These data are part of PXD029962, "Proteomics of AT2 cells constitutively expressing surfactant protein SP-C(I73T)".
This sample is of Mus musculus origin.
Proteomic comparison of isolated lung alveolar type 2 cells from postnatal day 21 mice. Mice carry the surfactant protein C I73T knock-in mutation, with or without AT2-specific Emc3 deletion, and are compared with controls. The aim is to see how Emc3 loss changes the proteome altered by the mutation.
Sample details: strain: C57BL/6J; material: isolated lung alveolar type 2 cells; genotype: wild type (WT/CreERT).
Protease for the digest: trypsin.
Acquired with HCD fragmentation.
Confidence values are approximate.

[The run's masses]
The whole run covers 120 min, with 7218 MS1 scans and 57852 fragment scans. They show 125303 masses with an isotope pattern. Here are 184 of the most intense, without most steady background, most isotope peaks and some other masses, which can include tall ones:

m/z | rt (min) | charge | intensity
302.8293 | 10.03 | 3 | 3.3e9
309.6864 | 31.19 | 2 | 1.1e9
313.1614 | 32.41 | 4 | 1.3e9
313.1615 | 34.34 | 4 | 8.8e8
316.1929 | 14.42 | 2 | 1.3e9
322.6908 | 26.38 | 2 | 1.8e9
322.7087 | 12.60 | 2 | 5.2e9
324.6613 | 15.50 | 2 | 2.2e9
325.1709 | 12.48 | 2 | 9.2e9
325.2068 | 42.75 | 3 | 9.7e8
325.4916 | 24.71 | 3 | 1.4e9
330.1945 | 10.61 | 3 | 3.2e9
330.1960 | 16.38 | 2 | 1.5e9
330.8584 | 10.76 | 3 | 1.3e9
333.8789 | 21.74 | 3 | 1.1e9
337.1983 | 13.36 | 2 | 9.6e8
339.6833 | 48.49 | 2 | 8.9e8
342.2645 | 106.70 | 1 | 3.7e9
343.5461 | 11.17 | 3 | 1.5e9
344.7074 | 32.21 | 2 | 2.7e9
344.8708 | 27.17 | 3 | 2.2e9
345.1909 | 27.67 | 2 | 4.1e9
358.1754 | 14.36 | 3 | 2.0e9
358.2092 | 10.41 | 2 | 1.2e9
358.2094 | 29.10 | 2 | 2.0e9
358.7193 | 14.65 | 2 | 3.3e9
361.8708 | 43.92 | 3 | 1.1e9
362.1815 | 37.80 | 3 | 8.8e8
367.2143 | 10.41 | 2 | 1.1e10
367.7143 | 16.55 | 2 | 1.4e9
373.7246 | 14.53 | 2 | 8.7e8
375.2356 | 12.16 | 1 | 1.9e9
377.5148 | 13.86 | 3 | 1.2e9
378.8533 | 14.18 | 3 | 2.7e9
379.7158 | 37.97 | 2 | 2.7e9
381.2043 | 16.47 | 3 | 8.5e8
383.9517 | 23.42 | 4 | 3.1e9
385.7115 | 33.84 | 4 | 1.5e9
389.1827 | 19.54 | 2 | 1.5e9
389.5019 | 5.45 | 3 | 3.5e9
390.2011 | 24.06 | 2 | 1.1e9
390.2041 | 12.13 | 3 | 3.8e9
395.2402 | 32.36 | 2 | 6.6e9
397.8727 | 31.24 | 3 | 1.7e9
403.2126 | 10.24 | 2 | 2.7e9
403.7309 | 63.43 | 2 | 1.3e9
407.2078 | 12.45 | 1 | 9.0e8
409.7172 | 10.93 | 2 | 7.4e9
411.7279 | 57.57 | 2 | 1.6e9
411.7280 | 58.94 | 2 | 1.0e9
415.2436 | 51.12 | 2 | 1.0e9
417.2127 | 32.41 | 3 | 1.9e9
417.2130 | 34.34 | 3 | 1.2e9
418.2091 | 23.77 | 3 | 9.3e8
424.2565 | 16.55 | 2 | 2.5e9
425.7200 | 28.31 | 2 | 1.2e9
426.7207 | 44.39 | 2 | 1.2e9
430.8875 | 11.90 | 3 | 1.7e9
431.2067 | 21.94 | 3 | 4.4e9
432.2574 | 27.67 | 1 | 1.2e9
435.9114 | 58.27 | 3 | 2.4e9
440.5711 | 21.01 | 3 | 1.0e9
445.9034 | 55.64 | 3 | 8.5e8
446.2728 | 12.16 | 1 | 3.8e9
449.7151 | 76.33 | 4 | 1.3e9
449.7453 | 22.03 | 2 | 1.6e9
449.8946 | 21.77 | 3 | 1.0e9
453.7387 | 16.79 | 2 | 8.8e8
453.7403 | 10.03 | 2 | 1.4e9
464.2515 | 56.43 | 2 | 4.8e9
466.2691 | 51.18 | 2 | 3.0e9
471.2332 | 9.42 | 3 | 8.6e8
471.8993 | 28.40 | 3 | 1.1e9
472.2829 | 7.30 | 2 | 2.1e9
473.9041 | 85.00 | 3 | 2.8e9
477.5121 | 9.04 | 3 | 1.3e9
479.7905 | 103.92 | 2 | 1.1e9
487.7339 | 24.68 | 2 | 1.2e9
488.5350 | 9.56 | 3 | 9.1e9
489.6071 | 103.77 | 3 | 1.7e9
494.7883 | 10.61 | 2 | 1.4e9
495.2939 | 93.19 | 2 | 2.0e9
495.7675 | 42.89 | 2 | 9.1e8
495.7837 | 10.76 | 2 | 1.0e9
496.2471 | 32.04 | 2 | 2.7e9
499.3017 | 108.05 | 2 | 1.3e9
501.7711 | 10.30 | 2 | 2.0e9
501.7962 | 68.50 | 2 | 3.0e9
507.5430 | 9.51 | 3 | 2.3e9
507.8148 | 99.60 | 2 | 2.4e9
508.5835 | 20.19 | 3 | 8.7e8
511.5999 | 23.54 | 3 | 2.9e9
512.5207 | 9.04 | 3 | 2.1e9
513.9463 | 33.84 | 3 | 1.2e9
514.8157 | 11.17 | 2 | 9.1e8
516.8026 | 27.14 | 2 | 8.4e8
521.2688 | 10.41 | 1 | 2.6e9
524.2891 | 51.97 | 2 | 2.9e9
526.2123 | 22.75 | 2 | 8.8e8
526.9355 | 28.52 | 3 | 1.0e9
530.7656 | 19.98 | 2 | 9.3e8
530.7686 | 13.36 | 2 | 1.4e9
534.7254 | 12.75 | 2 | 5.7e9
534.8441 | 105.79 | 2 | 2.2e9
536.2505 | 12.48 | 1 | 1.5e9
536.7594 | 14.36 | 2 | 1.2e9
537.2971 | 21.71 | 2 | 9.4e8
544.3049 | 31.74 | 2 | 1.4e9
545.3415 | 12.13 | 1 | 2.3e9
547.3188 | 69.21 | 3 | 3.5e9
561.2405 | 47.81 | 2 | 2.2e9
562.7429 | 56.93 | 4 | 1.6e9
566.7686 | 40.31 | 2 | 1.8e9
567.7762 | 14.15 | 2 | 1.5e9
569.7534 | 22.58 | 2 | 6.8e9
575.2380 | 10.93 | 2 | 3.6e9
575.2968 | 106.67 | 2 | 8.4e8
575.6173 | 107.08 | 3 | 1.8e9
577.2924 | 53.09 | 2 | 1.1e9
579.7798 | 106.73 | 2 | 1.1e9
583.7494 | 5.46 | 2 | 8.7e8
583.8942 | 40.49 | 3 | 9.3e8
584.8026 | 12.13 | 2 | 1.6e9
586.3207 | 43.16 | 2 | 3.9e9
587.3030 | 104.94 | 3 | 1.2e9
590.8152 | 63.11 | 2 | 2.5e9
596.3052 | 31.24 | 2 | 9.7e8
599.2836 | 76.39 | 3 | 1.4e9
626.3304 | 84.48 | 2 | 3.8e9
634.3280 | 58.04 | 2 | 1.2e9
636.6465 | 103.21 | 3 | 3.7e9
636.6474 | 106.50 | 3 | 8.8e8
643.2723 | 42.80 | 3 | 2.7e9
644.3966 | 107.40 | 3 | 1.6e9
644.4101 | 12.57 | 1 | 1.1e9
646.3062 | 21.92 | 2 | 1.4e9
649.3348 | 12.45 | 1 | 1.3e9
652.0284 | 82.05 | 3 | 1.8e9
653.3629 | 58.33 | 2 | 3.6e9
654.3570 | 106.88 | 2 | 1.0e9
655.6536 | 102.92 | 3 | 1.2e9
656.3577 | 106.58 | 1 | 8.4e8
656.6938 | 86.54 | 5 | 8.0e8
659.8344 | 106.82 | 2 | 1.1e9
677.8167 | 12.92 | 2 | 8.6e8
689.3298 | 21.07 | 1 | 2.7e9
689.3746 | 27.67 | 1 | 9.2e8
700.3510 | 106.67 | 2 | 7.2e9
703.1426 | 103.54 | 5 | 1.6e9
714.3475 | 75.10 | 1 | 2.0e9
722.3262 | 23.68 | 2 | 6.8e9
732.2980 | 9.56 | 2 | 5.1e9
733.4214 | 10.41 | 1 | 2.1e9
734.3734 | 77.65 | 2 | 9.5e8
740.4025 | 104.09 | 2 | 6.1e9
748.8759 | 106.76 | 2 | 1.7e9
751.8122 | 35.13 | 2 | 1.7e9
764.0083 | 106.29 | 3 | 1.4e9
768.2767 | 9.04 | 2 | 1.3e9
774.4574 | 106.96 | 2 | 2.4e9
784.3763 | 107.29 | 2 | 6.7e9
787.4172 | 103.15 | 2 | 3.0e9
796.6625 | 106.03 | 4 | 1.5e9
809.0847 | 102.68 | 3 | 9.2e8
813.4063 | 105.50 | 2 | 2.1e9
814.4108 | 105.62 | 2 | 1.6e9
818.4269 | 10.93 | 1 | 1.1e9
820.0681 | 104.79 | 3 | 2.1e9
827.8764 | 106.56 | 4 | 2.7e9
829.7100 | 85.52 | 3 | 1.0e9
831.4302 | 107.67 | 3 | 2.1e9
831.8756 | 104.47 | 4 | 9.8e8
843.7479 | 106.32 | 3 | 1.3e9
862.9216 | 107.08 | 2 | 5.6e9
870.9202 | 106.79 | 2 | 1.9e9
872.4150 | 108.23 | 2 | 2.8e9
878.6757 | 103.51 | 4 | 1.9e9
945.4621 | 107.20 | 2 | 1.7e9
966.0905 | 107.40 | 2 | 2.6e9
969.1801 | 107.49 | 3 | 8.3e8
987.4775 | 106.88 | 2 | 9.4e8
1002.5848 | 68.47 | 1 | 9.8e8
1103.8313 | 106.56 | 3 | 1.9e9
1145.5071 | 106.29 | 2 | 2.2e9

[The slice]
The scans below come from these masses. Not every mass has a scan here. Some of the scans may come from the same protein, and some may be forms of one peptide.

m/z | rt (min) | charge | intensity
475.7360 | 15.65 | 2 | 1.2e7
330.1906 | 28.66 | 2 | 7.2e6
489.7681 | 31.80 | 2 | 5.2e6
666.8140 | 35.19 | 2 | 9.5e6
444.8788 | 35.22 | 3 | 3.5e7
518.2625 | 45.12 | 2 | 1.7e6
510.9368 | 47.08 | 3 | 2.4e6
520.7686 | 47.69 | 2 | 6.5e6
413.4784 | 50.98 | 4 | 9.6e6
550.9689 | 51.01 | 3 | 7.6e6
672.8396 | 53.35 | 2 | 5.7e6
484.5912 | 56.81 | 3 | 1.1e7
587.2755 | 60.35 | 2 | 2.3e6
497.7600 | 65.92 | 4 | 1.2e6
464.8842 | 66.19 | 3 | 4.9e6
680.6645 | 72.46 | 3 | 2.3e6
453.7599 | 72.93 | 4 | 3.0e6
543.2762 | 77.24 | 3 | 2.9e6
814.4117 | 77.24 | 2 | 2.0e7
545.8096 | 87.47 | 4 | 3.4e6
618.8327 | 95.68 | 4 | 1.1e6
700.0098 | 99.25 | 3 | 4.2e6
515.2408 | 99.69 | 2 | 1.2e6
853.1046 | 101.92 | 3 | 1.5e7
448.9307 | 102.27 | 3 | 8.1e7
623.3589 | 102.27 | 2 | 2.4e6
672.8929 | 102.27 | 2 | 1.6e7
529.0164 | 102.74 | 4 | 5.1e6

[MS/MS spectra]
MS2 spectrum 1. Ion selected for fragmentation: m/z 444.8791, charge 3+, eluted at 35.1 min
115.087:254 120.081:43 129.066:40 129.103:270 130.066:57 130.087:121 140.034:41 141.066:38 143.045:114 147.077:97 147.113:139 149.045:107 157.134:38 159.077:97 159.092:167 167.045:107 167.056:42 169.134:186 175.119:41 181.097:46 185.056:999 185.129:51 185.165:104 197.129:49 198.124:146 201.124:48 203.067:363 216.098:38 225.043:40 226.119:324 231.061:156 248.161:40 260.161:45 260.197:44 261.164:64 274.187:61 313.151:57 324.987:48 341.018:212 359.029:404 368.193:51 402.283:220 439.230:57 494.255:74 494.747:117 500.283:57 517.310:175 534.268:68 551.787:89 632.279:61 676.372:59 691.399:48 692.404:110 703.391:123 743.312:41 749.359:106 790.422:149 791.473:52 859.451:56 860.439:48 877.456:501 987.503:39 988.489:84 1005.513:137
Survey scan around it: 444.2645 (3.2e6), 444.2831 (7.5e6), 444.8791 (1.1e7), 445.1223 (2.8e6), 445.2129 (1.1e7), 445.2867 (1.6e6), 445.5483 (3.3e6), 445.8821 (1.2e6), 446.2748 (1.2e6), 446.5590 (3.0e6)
Ion assignments:
mz,ion
147.113,y1+ +K
402.283,y3+ +RV
517.310,y4+ +D
703.391,y5+ +W
790.422,y6+ +S
877.456,y7+ +S
439.230,y7++
1005.513,y8+ +Q
551.787,y9++ +P
368.193,y9+++
231.061,b2+ +DD
129.103,y1-H2O+
130.087,y1-NH3+
500.283,y4-NH3+
859.451,y7-H2O+
987.503,y8-H2O+
988.489,y8-NH3+
494.255,y8-H2O++
494.747,y8-NH3++
203.067,a2+
313.151,int(PQS)
159.092,imm(W)
Top hit: DDPQSSWDRVK - 0.99
From: Apolipoprotein A-I (APOA1, P15497, Bos taurus), a common contaminant

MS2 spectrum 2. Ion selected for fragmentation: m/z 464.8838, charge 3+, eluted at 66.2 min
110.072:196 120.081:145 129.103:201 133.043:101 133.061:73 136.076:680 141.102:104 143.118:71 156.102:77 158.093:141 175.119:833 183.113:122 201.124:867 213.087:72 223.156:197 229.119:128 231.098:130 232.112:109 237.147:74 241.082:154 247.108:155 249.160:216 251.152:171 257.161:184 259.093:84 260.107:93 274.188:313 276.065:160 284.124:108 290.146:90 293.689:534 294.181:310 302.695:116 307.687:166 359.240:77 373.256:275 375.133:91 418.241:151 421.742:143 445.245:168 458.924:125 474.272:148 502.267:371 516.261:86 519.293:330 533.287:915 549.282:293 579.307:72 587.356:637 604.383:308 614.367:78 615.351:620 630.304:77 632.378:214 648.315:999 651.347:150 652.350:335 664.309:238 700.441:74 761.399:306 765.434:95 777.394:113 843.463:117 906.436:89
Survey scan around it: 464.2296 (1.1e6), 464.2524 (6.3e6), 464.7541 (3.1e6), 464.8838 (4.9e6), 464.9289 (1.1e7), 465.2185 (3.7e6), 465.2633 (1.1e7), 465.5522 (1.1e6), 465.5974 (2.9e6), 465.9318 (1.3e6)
Ion assignments:
mz,ion
175.119,y1+ +R
290.146,y2+ +D
418.241,y3+ +K
549.282,y4+ +M
664.309,y5+ +D
777.394,y6+ +L
906.436,y7+ +E
229.119,b2+ +DL
158.093,y1-NH3+
630.304,y10-H2O++
201.124,a2+
Top hit: DLEEELDMKDR - 0.99
From: Unconventional myosin-Va (Myo5c, E9Q1F5)

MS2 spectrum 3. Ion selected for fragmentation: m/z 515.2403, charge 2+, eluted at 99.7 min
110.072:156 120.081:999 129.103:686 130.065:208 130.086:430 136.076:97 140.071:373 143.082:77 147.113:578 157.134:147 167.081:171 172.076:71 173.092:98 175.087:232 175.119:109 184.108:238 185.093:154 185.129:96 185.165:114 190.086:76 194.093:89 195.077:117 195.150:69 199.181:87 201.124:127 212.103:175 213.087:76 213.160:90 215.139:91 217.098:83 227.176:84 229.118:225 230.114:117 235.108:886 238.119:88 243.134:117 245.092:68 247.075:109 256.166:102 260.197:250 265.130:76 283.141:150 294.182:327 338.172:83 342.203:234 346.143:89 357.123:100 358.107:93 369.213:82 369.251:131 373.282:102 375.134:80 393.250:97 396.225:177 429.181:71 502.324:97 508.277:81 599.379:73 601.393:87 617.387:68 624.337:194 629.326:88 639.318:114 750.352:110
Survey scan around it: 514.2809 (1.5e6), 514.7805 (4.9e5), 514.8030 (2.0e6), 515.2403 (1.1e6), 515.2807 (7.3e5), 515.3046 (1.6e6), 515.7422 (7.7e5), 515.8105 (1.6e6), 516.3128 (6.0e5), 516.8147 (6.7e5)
Ion assignments:
mz,ion
147.113,y1+ +K
294.182,y2+ +F
393.250,y3+ +V
508.277,y4+ +D
639.318,y5+ +M
129.103,y1-H2O+
130.086,y1-NH3+
750.352,y6-NH3+
245.092,b2-H2O+
235.108,a2+
346.143,int(MDV)
375.134,int(QMD)
120.081,imm(F)
Top hit: DFQMDVFK - 0.99
From: Unconventional myosin-Va (Myo5c, E9Q1F5)

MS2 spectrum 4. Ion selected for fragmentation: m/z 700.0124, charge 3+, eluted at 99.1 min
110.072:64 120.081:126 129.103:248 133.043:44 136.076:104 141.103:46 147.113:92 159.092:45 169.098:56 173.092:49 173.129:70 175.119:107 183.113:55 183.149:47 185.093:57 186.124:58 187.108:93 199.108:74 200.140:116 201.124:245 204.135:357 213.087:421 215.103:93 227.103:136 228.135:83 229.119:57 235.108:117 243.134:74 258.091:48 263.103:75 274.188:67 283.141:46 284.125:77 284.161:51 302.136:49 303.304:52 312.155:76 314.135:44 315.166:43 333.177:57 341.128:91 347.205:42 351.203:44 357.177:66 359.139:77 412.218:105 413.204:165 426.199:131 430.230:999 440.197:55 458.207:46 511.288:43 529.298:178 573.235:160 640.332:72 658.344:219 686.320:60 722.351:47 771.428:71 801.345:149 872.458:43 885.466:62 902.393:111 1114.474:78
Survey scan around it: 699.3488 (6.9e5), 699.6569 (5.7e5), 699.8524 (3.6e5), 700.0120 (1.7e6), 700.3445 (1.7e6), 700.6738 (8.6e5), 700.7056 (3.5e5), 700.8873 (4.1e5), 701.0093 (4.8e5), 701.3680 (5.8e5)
Ion assignments:
mz,ion
147.113,y1+ +K
204.135,y2+ +G
333.177,y3+ +E
430.230,y4+ +P
529.298,y5+ +V
658.344,y6+ +E
771.428,y7+ +I
885.466,y8+ +N
258.091,b2+ +C(+57.02)P
359.139,b3+ +T
458.207,b4+ +V
573.235,b5+ +D
686.320,b6+ +I
801.345,b7+ +D
902.393,b8+ +T
1114.474,b10+ +PD
129.103,y1-H2O+
186.124,y2-H2O+
187.108,y2-NH3+
315.166,y3-H2O+
412.218,y4-H2O+
413.204,y4-NH3+
511.288,y5-H2O+
640.332,y6-H2O+
341.128,b3-H2O+
440.197,b4-H2O+
133.043,a1+
173.129,int(TV-CO)
183.113,int(TV-H2O)
185.093,int(PD-CO)
199.108,int(PT)
200.140,int(NI-CO)
201.124,int(TV)
213.087,int(PD)
215.103,int(VD)
227.103,int(PE)
228.135,int(NI)
229.119,int(DI)
243.134,int(IE)
284.125,int(PEG)
312.155,int(PDV)
314.135,int(DTP)
357.177,int(NIE)
426.199,int(PDVN)
Top hit: C(+57.02)PTVDIDTPDVNIEVPEGK - 0.90
From: AHNAK nucleoprotein (Ahnak, E9Q616)

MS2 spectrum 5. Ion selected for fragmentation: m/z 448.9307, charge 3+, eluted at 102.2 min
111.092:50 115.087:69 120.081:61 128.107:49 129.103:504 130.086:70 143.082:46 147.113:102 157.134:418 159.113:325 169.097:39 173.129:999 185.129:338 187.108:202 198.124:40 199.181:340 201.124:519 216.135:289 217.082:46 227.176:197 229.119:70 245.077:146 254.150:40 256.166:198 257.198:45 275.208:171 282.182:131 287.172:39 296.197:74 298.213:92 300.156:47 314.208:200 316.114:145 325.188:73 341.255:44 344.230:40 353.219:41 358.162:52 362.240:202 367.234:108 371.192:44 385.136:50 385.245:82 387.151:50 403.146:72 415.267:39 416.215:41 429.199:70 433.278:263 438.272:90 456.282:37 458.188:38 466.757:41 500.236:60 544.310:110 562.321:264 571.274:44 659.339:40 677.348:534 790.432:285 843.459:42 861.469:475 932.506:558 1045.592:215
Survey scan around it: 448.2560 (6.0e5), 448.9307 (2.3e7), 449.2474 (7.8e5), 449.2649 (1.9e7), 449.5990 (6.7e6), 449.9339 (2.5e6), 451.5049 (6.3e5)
Ion assignments:
mz,ion
147.113,y1+ +K
275.208,y2+ +K
362.240,y3+ +S
433.278,y4+ +A
562.321,y5+ +E
677.348,y6+ +D
790.432,y7+ +I
861.469,y8+ +A
932.506,y9+ +A
466.757,y9++
1045.592,y10+ +L
187.108,b2+ +VS
129.103,y1-H2O+
130.086,y1-NH3+
257.198,y2-H2O+
344.230,y3-H2O+
415.267,y4-H2O+
544.310,y5-H2O+
659.339,y6-H2O+
843.459,y8-H2O+
169.097,b2-H2O+
282.182,b3-H2O+
159.113,a2+
115.087,int(AA-CO)
143.082,int(AA)
157.134,int(LA-CO)
173.129,int(SI-CO)
185.129,int(LA)
198.124,int(SK-H2O)
199.181,int(IL-CO)
201.124,int(SI)
216.135,int(SK)
217.082,int(DE-CO)
227.176,int(IL)
229.119,int(ID)
245.077,int(DE)
256.166,int(LAA)
287.172,int(ASK)
296.197,int(SIL-H2O)
298.213,int(ILA)
300.156,int(AID)
314.208,int(SIL)
316.114,int(DEA)
358.162,int(IDE)
371.192,int(AAID)
385.245,int(SILA)
403.146,int(DEAS)
416.215,int(EASK)
429.199,int(AIDE)
Top hit: VSILAAIDEASKK - 0.99
From: Apolipoprotein A-I (APOA1, P15497, Bos taurus), a common contaminant

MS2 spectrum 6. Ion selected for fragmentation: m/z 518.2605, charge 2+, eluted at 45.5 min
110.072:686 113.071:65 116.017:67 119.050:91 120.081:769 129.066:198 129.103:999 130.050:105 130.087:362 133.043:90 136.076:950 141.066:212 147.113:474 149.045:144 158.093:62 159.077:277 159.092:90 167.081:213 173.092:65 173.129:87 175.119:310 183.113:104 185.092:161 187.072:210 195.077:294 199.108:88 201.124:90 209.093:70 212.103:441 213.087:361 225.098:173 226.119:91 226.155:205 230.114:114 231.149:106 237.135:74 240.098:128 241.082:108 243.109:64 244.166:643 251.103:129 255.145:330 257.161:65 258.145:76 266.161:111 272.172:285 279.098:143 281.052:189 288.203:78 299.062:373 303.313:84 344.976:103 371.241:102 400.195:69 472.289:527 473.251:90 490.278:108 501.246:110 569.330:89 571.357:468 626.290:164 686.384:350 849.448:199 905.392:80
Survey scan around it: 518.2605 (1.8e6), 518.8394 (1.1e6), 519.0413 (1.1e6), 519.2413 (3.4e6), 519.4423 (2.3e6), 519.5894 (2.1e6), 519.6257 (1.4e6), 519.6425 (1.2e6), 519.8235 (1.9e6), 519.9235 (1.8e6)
Ion assignments:
mz,ion
175.119,y1+ +R
272.172,y2+ +P
371.241,y3+ +V
472.289,y4+ +T
571.357,y5+ +V
686.384,y6+ +D
849.448,y7+ +Y
187.072,b2+ +GE
158.093,y1-NH3+
255.145,y2-NH3+
159.077,a2+
136.076,imm(Y)
Top hit: GEYDVTVPR - 0.99
From: AHNAK nucleoprotein (Ahnak, E9Q616)

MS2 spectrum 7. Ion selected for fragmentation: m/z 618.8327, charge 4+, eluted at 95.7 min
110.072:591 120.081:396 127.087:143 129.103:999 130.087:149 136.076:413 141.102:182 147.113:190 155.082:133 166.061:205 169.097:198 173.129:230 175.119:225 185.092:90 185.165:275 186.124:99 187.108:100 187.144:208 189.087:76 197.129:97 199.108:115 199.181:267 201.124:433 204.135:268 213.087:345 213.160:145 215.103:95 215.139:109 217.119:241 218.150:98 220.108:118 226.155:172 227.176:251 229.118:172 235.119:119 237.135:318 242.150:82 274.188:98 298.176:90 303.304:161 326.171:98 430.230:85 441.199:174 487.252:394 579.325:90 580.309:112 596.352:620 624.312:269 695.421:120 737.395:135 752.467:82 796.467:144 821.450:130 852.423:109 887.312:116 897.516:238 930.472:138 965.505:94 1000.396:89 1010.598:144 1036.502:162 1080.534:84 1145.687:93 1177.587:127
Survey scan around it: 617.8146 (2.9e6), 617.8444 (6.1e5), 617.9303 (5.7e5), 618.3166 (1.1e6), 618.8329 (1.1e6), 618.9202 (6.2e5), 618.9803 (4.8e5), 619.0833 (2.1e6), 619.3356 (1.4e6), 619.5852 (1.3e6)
Ion assignments:
mz,ion
147.113,y1+ +K
204.135,y2+ +G
430.230,y4+ +PE
487.252,y5+ +G
624.312,y6+ +H
737.395,y7+ +I
852.423,y8+ +D
965.505,y9+ +I
1080.534,y10+ +D
1177.587,y11+ +P
215.103,b2+ +VD
129.103,y1-H2O+
130.087,y1-NH3+
186.124,y2-H2O+
187.108,a2+
326.171,int(PDI)
441.199,int(PDID)
110.072,imm(H)
Top hit: VDIKGPKLDIDTPDIDIHGPEGK - 0.99
From: AHNAK nucleoprotein (Ahnak, E9Q616)

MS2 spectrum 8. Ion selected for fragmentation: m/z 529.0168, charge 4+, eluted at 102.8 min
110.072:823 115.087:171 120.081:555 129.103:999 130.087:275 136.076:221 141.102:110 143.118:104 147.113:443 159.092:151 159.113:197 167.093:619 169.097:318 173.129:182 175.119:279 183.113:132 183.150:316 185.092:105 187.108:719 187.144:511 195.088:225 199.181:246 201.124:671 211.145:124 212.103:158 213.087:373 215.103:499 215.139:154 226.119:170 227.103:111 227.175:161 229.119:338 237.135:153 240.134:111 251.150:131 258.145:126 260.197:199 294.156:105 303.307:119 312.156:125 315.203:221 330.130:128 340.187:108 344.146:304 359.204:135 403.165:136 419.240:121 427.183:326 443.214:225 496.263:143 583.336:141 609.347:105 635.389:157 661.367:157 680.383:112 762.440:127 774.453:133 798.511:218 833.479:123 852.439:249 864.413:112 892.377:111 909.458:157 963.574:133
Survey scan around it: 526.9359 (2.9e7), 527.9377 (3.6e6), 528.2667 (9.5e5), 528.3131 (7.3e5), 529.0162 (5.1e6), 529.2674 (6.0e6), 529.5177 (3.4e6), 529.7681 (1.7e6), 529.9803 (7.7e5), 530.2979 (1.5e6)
Ion assignments:
mz,ion
147.113,y1+ +K
260.197,y2+ +L
583.336,y4+ +WH
852.439,y6+ +PD(+57.02)
909.458,y7+ +G
215.103,b2+ +VD
443.214,b4+ +ID
129.103,y1-H2O+
130.087,y1-NH3+
187.108,a2+
294.156,int(VHG)
312.156,int(DVP)
330.130,int(DVD)
344.146,int(DID)
427.183,int(DVPD)
110.072,imm(H)
159.092,imm(W)
Top hit: VDIDVPDVDVHGPD(+57.02)WHLK - 0.15; alternatively VDIDVPDVDVH(+57.02)GPDWHLK - 0.10; alternatively VDIDVPDVDVHGPDWH(+57.02)LK - 0.10; alternatively anything else - 0.65
The fragments leave the site open.
From: AHNAK nucleoprotein (Ahnak, E9Q616), if the peptide is right

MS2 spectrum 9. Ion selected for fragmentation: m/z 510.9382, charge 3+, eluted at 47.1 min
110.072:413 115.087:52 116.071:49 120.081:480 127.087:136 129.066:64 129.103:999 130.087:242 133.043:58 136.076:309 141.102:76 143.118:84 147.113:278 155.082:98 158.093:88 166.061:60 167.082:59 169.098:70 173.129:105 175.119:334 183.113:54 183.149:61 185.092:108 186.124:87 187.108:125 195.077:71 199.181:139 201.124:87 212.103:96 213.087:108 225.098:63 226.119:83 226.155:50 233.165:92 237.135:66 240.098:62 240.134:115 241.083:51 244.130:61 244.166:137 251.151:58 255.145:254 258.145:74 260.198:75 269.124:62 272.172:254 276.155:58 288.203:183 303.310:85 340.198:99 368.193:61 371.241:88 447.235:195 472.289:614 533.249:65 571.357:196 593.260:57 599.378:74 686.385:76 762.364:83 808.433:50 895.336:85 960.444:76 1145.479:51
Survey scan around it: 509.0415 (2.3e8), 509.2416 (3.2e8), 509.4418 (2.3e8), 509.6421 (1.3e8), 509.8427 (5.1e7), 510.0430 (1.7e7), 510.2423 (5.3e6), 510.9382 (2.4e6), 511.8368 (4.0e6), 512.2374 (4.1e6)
Compared with scan 6, the neutral mass is about 495.29 Da heavier. Shared peaks include that scan's y1+, y2+, y3+, y4+, y5+ and y6+.
Ion assignments:
mz,ion
175.119,y1+ +R
272.172,y2+ +P
371.241,y3+ +V
186.124,y3++
472.289,y4+ +T
571.357,y5+ +V
686.385,y6+ +D
155.082,b2+ +GP
269.124,b3+ +N
368.193,b4+ +V
960.444,b9+
158.093,y1-NH3+
255.145,y2-NH3+
240.134,b5-NH3++
127.087,a2+
340.198,a4+
136.076,imm(Y)
Top hit: GPNVKGEYDVTVPR - 0.99
From: AHNAK nucleoprotein (Ahnak, E9Q616)

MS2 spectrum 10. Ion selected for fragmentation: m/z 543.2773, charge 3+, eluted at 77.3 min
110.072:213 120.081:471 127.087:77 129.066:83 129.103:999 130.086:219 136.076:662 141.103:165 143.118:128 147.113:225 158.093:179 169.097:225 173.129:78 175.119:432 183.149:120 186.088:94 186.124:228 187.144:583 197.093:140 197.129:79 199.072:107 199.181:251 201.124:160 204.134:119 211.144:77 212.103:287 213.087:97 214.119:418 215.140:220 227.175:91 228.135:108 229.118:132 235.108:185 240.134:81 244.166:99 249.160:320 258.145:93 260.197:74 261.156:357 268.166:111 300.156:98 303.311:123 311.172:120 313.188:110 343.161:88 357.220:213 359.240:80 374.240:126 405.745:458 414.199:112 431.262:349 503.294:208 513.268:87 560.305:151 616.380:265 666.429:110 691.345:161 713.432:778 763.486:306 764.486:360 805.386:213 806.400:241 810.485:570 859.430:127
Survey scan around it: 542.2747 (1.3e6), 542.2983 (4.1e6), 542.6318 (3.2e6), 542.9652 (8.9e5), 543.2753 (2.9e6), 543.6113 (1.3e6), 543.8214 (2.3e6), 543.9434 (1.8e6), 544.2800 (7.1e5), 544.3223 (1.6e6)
Ion assignments:
mz,ion
147.113,y1+ +K
204.134,y2+ +G
261.156,y3+ +G
374.240,y4+ +L
431.262,y5+ +G
560.305,y6+ +E
691.345,y7+ +M
805.386,y8+ +N
214.119,b2+ +VN
313.188,b3+ +V
513.268,b5+ +EA
129.103,y1-H2O+
130.086,y1-NH3+
197.093,b2-NH3+
806.400,b8-NH3+
186.124,a2+
228.135,int(GLG)
300.156,int(VEA)
311.172,int(PNV)
343.161,int(NVE)
414.199,int(NVEA)
Top hit: VNVEAPNVNMEGLGGK - 0.99
From: AHNAK nucleoprotein (Ahnak, E9Q616)

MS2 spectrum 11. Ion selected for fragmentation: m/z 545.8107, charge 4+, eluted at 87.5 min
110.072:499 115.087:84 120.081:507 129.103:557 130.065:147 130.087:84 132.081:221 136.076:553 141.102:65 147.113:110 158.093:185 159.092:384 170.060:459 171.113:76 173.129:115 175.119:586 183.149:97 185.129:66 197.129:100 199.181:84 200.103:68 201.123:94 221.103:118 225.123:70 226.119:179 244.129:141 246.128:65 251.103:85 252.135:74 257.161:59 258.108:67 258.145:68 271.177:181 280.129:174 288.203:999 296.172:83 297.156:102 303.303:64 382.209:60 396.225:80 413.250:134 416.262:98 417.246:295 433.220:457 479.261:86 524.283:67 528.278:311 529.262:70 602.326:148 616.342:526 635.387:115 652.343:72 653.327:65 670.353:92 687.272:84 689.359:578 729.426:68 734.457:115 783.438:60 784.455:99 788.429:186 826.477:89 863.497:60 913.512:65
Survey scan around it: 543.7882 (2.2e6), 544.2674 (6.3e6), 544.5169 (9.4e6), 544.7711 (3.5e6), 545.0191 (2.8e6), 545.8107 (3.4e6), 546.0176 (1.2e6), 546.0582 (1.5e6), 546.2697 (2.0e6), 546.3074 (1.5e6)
Ion assignments:
mz,ion
175.119,y1+ +R
288.203,y2+ +L
417.246,y3+ +E
616.342,y5+ +AQ
729.426,y6+ +L
826.477,y7+ +P
913.512,y8+ +S
413.250,b3+ +(+57.02)-QKV
670.353,b5+ +QE
783.438,b6+ +L
271.177,y2-NH3+
528.278,y4-NH3+
296.172,b2-H2O+
297.156,b2-NH3+
396.225,b3-NH3+
524.283,b4-NH3+
652.343,b5-H2O+
653.327,b5-NH3+
158.093,a1+
Top hit: (+57.02)-QKVQELQDKLSPLAQELR - 0.40; alternatively QK(+57.02)VQELQDKLSPLAQELR - 0.35; alternatively anything else - 0.25
The fragments leave the site open.
From: Apolipoprotein A-I (APOA1, P15497, Bos taurus), a common contaminant, if the peptide is right

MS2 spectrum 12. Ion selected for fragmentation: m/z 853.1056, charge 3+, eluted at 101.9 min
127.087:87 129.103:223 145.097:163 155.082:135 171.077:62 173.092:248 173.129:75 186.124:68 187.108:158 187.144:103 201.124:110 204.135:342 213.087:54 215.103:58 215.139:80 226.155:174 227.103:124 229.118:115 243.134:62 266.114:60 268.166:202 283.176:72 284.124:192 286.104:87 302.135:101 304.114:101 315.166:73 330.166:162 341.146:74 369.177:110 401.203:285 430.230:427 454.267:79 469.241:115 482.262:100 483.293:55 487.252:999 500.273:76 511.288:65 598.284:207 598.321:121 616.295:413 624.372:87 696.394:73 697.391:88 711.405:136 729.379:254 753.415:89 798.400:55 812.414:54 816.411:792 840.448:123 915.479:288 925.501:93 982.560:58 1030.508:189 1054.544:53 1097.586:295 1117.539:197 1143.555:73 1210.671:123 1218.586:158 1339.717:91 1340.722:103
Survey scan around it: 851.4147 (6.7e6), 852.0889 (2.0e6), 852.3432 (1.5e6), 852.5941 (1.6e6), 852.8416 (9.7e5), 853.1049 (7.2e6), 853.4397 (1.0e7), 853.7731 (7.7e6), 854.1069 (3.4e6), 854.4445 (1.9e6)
Ion assignments:
mz,ion
204.135,y2+ +GK
430.230,y4+ +PE
487.252,y5+ +G
616.295,y6+ +E
729.379,y7+ +L
816.411,y8+ +S
915.479,y9+ +V
1030.508,y10+ +D
1117.539,y11+ +S
1218.586,y12+ +T
173.092,b2+ +AT
401.203,b4+ +ID
500.273,b5+ +V
982.560,b10+
1097.586,b11+ +D
1210.671,b12+ +I
1339.717,b13+ +E
129.103,y1-H2O+
186.124,y2-H2O+
187.108,y2-NH3+
315.166,y3-H2O+
469.241,y5-H2O+
598.284,y6-H2O+
798.400,y8-H2O+
155.082,b2-H2O+
268.166,b3-H2O+
482.262,b5-H2O+
145.097,a2+
173.129,int(SL-CO)
187.144,int(TI-CO)
201.124,int(SL)
215.103,int(DV)
215.139,int(TI)
226.155,int(PK)
227.103,int(PE)
229.118,int(ID)
243.134,int(IE)
266.114,int(EGP-H2O)
283.176,int(GPK)
284.124,int(EGP)
286.104,int(TSD-H2O)
302.135,int(DVS)
304.114,int(TSD)
330.166,int(TID)
341.146,int(GPEG)
454.267,int(PKLD)
696.394,int(PKLDIE)
1340.722,b13+ isotope
Top hit: ATIDVSGPKLDIETSDVSLEGPEGK - 0.99
From: AHNAK nucleoprotein (Ahnak, E9Q616)

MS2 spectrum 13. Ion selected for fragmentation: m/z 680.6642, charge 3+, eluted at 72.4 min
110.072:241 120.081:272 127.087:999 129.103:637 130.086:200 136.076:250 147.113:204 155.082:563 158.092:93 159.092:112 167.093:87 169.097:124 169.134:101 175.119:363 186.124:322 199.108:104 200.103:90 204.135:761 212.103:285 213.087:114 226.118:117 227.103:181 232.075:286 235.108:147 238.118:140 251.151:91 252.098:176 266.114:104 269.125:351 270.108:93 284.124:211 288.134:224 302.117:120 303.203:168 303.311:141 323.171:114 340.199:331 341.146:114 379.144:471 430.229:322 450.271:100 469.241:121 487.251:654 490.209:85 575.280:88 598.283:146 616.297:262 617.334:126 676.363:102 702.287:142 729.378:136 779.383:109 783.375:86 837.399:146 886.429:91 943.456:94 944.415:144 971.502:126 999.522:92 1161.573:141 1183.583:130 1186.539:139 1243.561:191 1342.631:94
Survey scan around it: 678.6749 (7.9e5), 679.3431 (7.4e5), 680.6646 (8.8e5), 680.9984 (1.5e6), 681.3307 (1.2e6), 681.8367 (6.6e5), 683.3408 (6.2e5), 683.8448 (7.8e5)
Ion assignments:
mz,ion
147.113,y1+ +K
204.135,y2+ +G
167.093,y3++ +E
430.229,y4+ +P
487.251,y5+ +G
616.297,y6+ +E
729.378,y7+ +I
971.502,y9+ +IE
1183.583,y11+ +PD
779.383,y14++ +MSR
886.429,y16++ +VD
943.456,y17++ +N
155.082,b2+ +GP
269.125,b3+ +N
129.103,y1-H2O+
130.086,y1-NH3+
186.124,y2-H2O+
469.241,y5-H2O+
598.283,y6-H2O+
252.098,b3-NH3+
127.087,a2+
199.108,int(PE-CO)
212.103,int(PN)
213.087,int(PD)
227.103,int(PE)
266.114,int(EGP-H2O)
284.124,int(EGP)
341.146,int(GPEG)
490.209,int(DMSR)
Top hit: GPNVDMSRPDIEIEGPEGK - 0.99
From: AHNAK nucleoprotein (Ahnak, E9Q616)

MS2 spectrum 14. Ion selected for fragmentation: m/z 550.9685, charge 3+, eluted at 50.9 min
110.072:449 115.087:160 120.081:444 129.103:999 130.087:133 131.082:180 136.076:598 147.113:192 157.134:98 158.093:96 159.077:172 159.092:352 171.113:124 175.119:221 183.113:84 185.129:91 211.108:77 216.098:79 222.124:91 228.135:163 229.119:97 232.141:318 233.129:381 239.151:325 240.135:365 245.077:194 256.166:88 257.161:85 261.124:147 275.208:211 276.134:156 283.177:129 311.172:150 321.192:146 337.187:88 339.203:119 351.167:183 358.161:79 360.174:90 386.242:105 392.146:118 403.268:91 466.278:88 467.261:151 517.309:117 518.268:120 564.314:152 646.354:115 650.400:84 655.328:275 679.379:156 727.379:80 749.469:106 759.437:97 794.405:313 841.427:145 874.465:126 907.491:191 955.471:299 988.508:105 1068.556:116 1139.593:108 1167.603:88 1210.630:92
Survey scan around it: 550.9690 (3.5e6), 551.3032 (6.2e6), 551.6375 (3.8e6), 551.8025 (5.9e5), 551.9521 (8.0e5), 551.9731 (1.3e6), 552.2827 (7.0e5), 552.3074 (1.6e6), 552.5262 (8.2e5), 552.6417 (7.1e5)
Ion assignments:
mz,ion
147.113,y1+ +K
275.208,y2+ +K
403.268,y3+ +Q
679.379,y5+ +EF
794.405,y6+ +D
907.491,y7+ +L
1167.603,y9+ +PY
257.161,b2+ +QK
129.103,y1-H2O+
130.087,y1-NH3+
386.242,y3-NH3+
239.151,b2-H2O+
240.135,b2-NH3+
120.081,b2-H2O++
339.203,b3-NH3+
466.278,b4-H2O+
467.261,b4-NH3+
564.314,b5-NH3+
727.379,b6-NH3+
358.161,int(LDE)
392.146,int(DEF)
136.076,imm(Y)
Top hit: QKVQPYLDEFQKK - 0.99
From: Apolipoprotein A-I (APOA1, P15497, Bos taurus), a common contaminant

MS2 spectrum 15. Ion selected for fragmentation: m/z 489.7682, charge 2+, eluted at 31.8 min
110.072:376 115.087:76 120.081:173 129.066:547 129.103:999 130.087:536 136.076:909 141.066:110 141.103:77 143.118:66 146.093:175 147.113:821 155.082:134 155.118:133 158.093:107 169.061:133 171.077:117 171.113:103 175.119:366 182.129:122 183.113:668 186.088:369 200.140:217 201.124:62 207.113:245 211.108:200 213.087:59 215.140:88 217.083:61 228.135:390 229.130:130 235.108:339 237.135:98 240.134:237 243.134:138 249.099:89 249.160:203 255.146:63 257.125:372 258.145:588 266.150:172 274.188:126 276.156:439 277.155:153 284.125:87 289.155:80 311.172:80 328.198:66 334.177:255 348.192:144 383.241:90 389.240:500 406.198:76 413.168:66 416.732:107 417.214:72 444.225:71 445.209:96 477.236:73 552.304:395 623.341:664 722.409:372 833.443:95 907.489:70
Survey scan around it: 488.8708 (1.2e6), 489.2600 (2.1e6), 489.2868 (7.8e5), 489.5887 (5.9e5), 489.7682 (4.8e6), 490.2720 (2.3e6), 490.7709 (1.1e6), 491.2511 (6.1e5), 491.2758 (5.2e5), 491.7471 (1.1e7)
Ion assignments:
mz,ion
147.113,y1+ +K
276.156,y2+ +E
389.240,y3+ +L
552.304,y4+ +Y
623.341,y5+ +A
722.409,y6+ +V
907.489,y8+ +GQ
129.066,b2+ +AG
257.125,b3+ +Q
129.103,y1-H2O+
130.087,y1-NH3+
258.145,y2-H2O+
833.443,y7-NH3+
416.732,y7-H2O++
229.130,a3+
143.118,int(VA-CO)
158.093,int(GQ-CO)
171.113,int(VA)
186.088,int(GQ)
200.140,int(QV-CO)
207.113,int(AY-CO)
215.140,int(LE-CO)
228.135,int(QV)
235.108,int(AY)
243.134,int(LE)
249.160,int(YL-CO)
277.155,int(YL)
334.177,int(VAY)
348.192,int(AYL)
406.198,int(YLE)
477.236,int(AYLE)
136.076,imm(Y)
Top hit: AGQVAYLEK - 0.99
From: Unconventional myosin-Va (Myo5c, E9Q1F5) (or a close relative)

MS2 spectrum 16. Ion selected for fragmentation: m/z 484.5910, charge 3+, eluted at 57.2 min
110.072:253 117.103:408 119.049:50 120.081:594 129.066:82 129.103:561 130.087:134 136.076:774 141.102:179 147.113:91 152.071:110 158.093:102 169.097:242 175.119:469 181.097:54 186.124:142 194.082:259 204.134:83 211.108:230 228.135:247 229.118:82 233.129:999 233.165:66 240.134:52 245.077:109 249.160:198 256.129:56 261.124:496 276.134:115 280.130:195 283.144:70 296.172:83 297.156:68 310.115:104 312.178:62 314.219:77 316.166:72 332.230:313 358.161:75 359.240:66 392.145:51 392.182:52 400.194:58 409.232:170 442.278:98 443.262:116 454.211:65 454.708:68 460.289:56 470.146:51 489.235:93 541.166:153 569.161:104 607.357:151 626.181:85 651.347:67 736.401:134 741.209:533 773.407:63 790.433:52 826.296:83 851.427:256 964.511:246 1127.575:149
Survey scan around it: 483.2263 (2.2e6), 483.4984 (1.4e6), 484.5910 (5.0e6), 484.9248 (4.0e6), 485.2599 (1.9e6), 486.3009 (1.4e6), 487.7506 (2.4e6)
Ion assignments:
mz,ion
147.113,y1+ +K
332.230,y2+ +K(+57.02)
460.289,y3+ +Q
607.357,y4+ +F
736.401,y5+ +E
851.427,y6+ +D
964.511,y7+ +L
1127.575,y8+ +Y
228.135,b2+ +VQ
129.103,y1-H2O+
130.087,y1-NH3+
314.219,y2-H2O+
442.278,y3-H2O+
443.262,y3-NH3+
211.108,b2-NH3+
358.161,int(LDE)
392.145,int(DEF)
392.182,int(YLD)
489.235,int(PYLD)
120.081,imm(F)
136.076,imm(Y)
Top hit: VQPYLDEFQK(+57.02)K - 0.75; alternatively anything else - 0.25
From: Apolipoprotein A-I (APOA1, P15497, Bos taurus), a common contaminant, if the peptide is right

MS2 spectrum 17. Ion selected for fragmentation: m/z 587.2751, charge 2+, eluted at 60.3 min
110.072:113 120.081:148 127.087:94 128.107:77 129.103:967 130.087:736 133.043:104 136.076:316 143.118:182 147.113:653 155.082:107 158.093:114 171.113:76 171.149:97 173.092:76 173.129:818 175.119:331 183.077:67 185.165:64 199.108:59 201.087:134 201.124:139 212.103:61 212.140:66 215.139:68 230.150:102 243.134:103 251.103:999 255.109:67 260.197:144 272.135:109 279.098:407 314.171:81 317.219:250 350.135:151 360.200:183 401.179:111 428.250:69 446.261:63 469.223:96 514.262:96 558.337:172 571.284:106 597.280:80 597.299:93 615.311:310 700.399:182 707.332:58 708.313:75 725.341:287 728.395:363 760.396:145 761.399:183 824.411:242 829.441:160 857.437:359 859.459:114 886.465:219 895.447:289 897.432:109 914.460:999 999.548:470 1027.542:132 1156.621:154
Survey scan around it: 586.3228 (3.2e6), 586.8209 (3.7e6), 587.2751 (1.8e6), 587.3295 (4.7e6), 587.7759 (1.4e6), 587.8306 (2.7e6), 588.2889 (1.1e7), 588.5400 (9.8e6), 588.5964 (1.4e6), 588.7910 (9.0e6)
Ion assignments:
mz,ion
175.119,y1+ +R
469.223,y3+ +YM
597.280,y4+ +Q
725.341,y5+ +Q
824.411,y6+ +V
895.447,y7+ +A
279.098,b2+ +DY
350.135,b3+ +A
158.093,y1-NH3+
708.313,y5-NH3+
251.103,a2+
136.076,imm(Y)
Top hit: DYAVQQYMR - 0.99
From: Isobutyryl-CoA dehydrogenase, mitochondrial (Acad8, Q9D7B6)

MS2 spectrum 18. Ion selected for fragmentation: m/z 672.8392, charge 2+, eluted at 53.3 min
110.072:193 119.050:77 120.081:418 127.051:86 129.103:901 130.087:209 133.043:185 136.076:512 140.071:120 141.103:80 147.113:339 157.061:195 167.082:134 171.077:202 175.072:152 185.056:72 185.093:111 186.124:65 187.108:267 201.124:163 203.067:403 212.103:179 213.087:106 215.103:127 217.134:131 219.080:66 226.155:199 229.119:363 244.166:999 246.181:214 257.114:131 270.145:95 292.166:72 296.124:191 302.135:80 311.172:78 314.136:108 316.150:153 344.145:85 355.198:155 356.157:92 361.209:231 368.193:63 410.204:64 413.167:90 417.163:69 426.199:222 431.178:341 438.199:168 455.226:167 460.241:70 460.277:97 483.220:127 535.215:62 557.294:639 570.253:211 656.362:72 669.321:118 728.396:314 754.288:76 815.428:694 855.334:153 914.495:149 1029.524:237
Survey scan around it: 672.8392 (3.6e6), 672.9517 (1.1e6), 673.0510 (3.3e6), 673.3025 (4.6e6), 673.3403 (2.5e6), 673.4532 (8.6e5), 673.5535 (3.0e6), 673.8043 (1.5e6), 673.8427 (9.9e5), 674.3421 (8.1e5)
Ion assignments:
mz,ion
147.113,y1+ +K
246.181,y2+ +V
361.209,y3+ +D
460.277,y4+ +V
728.396,y7+ +GPN
815.428,y8+ +S
914.495,y9+ +V
1029.524,y10+ +D
203.067,b2+ +SD
316.150,b3+ +I
431.178,b4+ +D
129.103,y1-H2O+
130.087,y1-NH3+
557.294,y5-NH3+
185.056,b2-H2O+
413.167,b4-H2O+
175.072,a2+
302.135,int(DVS)
311.172,int(PNV)
344.145,int(DID)
356.157,int(SGPN)
368.193,int(GPNV)
426.199,int(PNVD)
Top hit: SDIDVSGPNVDVK - 0.99
From: AHNAK nucleoprotein (Ahnak, E9Q616)

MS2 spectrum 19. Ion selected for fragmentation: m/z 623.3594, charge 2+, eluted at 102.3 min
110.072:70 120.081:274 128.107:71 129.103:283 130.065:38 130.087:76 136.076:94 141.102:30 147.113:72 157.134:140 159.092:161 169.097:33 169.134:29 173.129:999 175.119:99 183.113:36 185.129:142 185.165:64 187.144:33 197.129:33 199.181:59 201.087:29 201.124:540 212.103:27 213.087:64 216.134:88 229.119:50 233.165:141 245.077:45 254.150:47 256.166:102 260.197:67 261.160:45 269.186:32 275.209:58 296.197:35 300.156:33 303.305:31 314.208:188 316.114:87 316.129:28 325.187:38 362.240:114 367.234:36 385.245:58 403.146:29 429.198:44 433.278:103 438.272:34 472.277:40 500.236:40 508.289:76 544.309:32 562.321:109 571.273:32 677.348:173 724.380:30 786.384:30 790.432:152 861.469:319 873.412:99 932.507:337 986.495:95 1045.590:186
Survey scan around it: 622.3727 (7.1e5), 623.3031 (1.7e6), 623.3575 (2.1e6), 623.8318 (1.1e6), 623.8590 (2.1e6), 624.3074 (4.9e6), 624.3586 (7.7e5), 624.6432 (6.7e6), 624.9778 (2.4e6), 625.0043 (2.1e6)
Compared with scan 5, the neutral mass is about 99.07 Da lighter. The two peak together, so the shorter may have broken off the longer in the ion source. The peaks in common include scan 5's y3+, y4+, y5+, y6+, y7+, y8+, y9+ and y10+.
Ion assignments:
mz,ion
147.113,y1+ +K
275.209,y2+ +K
362.240,y3+ +S
433.278,y4+ +A
562.321,y5+ +E
677.348,y6+ +D
790.432,y7+ +I
861.469,y8+ +A
932.507,y9+ +A
1045.590,y10+ +L
201.124,b2+ +SI
314.208,b3+ +L
385.245,b4+ +A
129.103,y1-H2O+
130.087,y1-NH3+
544.309,y5-H2O+
183.113,b2-H2O+
296.197,b3-H2O+
367.234,b4-H2O+
438.272,b5-H2O+
173.129,a2+
157.134,int(LA-CO)
185.129,int(LA)
201.087,int(EA)
216.134,int(SK)
229.119,int(ID)
245.077,int(DE)
256.166,int(LAA)
300.156,int(AID)
316.114,int(DEA)
403.146,int(DEAS)
429.198,int(AIDE)
Top hit: SILAAIDEASKK - 0.99
From: Apolipoprotein A-I (APOA1, P15497, Bos taurus), a common contaminant

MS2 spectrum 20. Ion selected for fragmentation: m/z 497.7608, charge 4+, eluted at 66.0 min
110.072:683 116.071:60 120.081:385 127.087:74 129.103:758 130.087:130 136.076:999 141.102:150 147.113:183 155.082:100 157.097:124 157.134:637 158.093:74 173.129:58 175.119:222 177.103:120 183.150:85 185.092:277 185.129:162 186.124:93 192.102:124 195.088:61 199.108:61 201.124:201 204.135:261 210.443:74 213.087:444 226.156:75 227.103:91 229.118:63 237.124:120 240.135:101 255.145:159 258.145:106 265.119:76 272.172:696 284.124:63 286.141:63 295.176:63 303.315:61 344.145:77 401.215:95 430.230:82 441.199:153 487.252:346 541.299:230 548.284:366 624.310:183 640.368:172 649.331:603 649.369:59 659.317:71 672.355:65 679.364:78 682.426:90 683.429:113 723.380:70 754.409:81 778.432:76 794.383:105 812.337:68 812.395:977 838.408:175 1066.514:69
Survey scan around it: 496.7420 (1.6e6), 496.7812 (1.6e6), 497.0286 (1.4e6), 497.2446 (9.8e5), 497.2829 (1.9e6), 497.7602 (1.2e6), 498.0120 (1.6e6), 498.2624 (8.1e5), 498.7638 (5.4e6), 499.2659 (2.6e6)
Ion assignments:
mz,ion
147.113,y1+ +K
204.135,y2+ +G
430.230,y4+ +PE
487.252,y5+ +G
624.310,y6+ +H
723.380,y7+ +V
838.408,y8+ +D
1066.514,y10+ +DI
185.092,b2+ +SP
157.097,b3++ +K
541.299,b5+ +LD
640.368,b6+ +V
754.409,b7+ +N
129.103,y1-H2O+
130.087,y1-NH3+
186.124,y2-H2O+
295.176,b3-H2O+
284.124,int(APD)
344.145,int(DID)
441.199,int(PDID)
110.072,imm(H)
Top hit: SPKLDVNAPDIDVHGPEGK - 0.99
From: AHNAK nucleoprotein (Ahnak, E9Q616)

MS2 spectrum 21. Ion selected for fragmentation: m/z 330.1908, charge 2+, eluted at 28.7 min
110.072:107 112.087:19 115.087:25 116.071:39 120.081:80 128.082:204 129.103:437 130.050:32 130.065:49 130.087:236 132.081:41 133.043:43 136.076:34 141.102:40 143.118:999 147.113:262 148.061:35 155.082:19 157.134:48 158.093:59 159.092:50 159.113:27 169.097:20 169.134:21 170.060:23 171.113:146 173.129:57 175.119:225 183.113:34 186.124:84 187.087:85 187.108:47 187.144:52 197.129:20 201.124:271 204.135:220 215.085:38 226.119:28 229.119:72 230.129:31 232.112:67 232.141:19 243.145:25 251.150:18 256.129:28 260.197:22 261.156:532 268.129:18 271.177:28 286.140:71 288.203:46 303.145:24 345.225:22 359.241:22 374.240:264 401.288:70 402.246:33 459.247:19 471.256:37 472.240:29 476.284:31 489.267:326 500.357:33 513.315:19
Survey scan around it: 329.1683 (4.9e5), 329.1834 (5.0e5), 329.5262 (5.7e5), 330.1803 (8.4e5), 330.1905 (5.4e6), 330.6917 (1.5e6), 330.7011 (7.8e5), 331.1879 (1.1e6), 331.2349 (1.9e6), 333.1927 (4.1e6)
Ion assignments:
mz,ion
147.113,y1+ +K
204.135,y2+ +G
261.156,y3+ +G
374.240,y4+ +L
489.267,y5+ +D
171.113,b2+ +GL
286.140,b3+ +D
129.103,y1-H2O+
130.087,y1-NH3+
186.124,y2-H2O+
187.108,y2-NH3+
243.145,y3-H2O+
471.256,y5-H2O+
472.240,y5-NH3+
268.129,b3-H2O+
143.118,a2+
201.124,int(LD-CO)
229.119,int(LD)
Top hit: GLDLGGK - 0.99
From: AHNAK nucleoprotein (Ahnak, E9Q616)

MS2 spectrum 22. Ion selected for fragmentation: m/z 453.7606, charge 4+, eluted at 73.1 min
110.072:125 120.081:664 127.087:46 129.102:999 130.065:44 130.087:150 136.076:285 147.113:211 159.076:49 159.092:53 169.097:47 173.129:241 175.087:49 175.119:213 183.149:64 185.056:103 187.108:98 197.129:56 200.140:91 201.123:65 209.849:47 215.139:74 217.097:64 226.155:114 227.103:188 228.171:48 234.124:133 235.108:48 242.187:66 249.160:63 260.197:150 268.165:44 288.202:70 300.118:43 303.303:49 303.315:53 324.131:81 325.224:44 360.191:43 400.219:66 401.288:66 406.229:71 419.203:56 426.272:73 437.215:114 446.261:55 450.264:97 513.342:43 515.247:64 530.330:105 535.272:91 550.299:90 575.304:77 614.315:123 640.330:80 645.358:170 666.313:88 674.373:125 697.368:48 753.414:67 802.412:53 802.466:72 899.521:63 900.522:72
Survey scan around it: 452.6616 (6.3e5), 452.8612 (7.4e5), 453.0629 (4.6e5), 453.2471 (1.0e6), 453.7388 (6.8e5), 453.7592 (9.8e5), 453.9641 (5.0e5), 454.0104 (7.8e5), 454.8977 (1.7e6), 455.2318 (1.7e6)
Ion assignments:
mz,ion
147.113,y1+ +K
260.197,y2+ +I
446.261,y4+ +GE
575.304,y5+ +E
674.373,y6+ +V
802.466,y7+ +K
899.521,y8+ +P
450.264,y8++
228.171,b2+ +VK
400.219,b4+ +GD
614.315,b6+ +VD
129.102,y1-H2O+
130.087,y1-NH3+
242.187,y2-H2O+
900.522,y8+ isotope
Top hit: VKGDVDVSLPKVEGEIK - 0.99
From: AHNAK nucleoprotein (Ahnak, E9Q616)

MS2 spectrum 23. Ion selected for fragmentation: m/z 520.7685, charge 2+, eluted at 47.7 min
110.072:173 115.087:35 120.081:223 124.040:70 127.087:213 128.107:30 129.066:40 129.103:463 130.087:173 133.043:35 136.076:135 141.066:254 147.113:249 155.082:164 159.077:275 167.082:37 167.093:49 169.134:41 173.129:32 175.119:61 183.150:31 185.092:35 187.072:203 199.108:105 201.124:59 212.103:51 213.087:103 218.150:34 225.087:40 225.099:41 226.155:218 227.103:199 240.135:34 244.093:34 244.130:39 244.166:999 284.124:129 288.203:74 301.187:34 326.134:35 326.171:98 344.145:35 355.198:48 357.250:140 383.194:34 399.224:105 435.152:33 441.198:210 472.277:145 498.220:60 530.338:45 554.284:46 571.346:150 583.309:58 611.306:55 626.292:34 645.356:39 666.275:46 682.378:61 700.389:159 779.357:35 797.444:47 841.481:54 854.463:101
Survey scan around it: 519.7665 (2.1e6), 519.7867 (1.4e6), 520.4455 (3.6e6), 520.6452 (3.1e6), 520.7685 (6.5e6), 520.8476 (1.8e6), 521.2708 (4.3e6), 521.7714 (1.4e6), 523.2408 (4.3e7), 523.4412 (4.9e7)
Ion assignments:
mz,ion
147.113,y1+ +K
244.166,y2+ +P
357.250,y3+ +I
472.277,y4+ +D
571.346,y5+ +V
700.389,y6+ +E
797.444,y7+ +P
399.224,y7++
854.463,y8+ +G
187.072,b2+ +GE
244.093,b3+ +G
129.103,y1-H2O+
130.087,y1-NH3+
226.155,y2-H2O+
682.378,y6-H2O+
666.275,b7-H2O+
779.357,b8-H2O+
159.077,a2+
127.087,int(GP-CO)
155.082,int(GP)
199.108,int(PE-CO)
227.103,int(PE)
284.124,int(EGP)
326.134,int(EVD-H2O)
326.171,int(PEV)
344.145,int(EVD)
383.194,int(GPEV)
441.198,int(PEVD)
554.284,int(PEVDI)
Top hit: GEGPEVDIPK - 0.99
From: AHNAK nucleoprotein (Ahnak, E9Q616)

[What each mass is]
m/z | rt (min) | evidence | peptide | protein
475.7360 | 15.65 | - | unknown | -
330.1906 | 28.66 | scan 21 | GLDLGGK | Ahnak
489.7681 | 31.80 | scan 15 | AGQVAYLEK | Myo5c (or a close relative)
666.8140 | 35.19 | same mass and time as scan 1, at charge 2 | DDPQSSWDRVK | APOA1 of Bos taurus, a contaminant
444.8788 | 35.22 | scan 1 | DDPQSSWDRVK | APOA1 of Bos taurus, a contaminant
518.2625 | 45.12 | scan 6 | GEYDVTVPR | Ahnak
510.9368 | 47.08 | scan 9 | GPNVKGEYDVTVPR | Ahnak
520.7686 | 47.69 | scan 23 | GEGPEVDIPK | Ahnak
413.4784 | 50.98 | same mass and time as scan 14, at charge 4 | QKVQPYLDEFQKK | APOA1 of Bos taurus, a contaminant
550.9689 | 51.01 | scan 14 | QKVQPYLDEFQKK | APOA1 of Bos taurus, a contaminant
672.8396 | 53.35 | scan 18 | SDIDVSGPNVDVK | Ahnak
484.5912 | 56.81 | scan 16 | VQPYLDEFQK(+57.02)K (uncertain) | APOA1 of Bos taurus, a contaminant, if the peptide is right
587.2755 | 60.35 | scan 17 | DYAVQQYMR | Acad8
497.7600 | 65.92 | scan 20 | SPKLDVNAPDIDVHGPEGK | Ahnak
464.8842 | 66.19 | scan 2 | DLEEELDMKDR | Myo5c
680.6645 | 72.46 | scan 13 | GPNVDMSRPDIEIEGPEGK | Ahnak
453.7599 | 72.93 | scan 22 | VKGDVDVSLPKVEGEIK | Ahnak
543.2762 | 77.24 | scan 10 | VNVEAPNVNMEGLGGK | Ahnak
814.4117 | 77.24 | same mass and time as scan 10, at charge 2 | VNVEAPNVNMEGLGGK | Ahnak
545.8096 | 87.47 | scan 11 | (+57.02)-QKVQELQDKLSPLAQELR (only a guess) | APOA1 of Bos taurus, a contaminant, if the peptide is right
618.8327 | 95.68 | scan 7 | VDIKGPKLDIDTPDIDIHGPEGK | Ahnak
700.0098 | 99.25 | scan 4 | C(+57.02)PTVDIDTPDVNIEVPEGK | Ahnak
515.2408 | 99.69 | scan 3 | DFQMDVFK | Myo5c
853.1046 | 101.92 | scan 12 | ATIDVSGPKLDIETSDVSLEGPEGK | Ahnak
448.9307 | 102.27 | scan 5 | VSILAAIDEASKK | APOA1 of Bos taurus, a contaminant
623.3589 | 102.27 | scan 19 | SILAAIDEASKK | APOA1 of Bos taurus, a contaminant
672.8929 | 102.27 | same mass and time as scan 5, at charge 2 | VSILAAIDEASKK | APOA1 of Bos taurus, a contaminant
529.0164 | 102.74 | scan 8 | VDIDVPDVDVHGPD(+57.02)WHLK (only a guess) | Ahnak, if the peptide is right

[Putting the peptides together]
- Scans 1, 5, 14 and 19: 4 peptides of Apolipoprotein A-I (APOA1, P15497, Bos taurus), a common contaminant. These scans cover residues 25-35, 118-130 and 249-261 of its 265 residues. Scans 11 and 16 may belong here too.
- Scans 2, 3 and 15: 3 peptides of Unconventional myosin-Va (Myo5c, E9Q1F5). These scans cover residues 318-325, 742-750 and 1319-1329 of its 1742 residues. 1 of the peptides could also come from a close relative.
- Scans 4, 6, 7, 9, 10, 12, 13, 18, 20, 21, 22 and 23: 12 peptides of AHNAK nucleoprotein (Ahnak, E9Q616). These scans cover residues 266-272, 665-680, 828-841, 903-915, 1152-1176, 1520-1529, 2401-2419, 2579-2595, 2985-3003, 4201-4219 and 4331-4353 of its 5656 residues. Scan 8 may belong here too.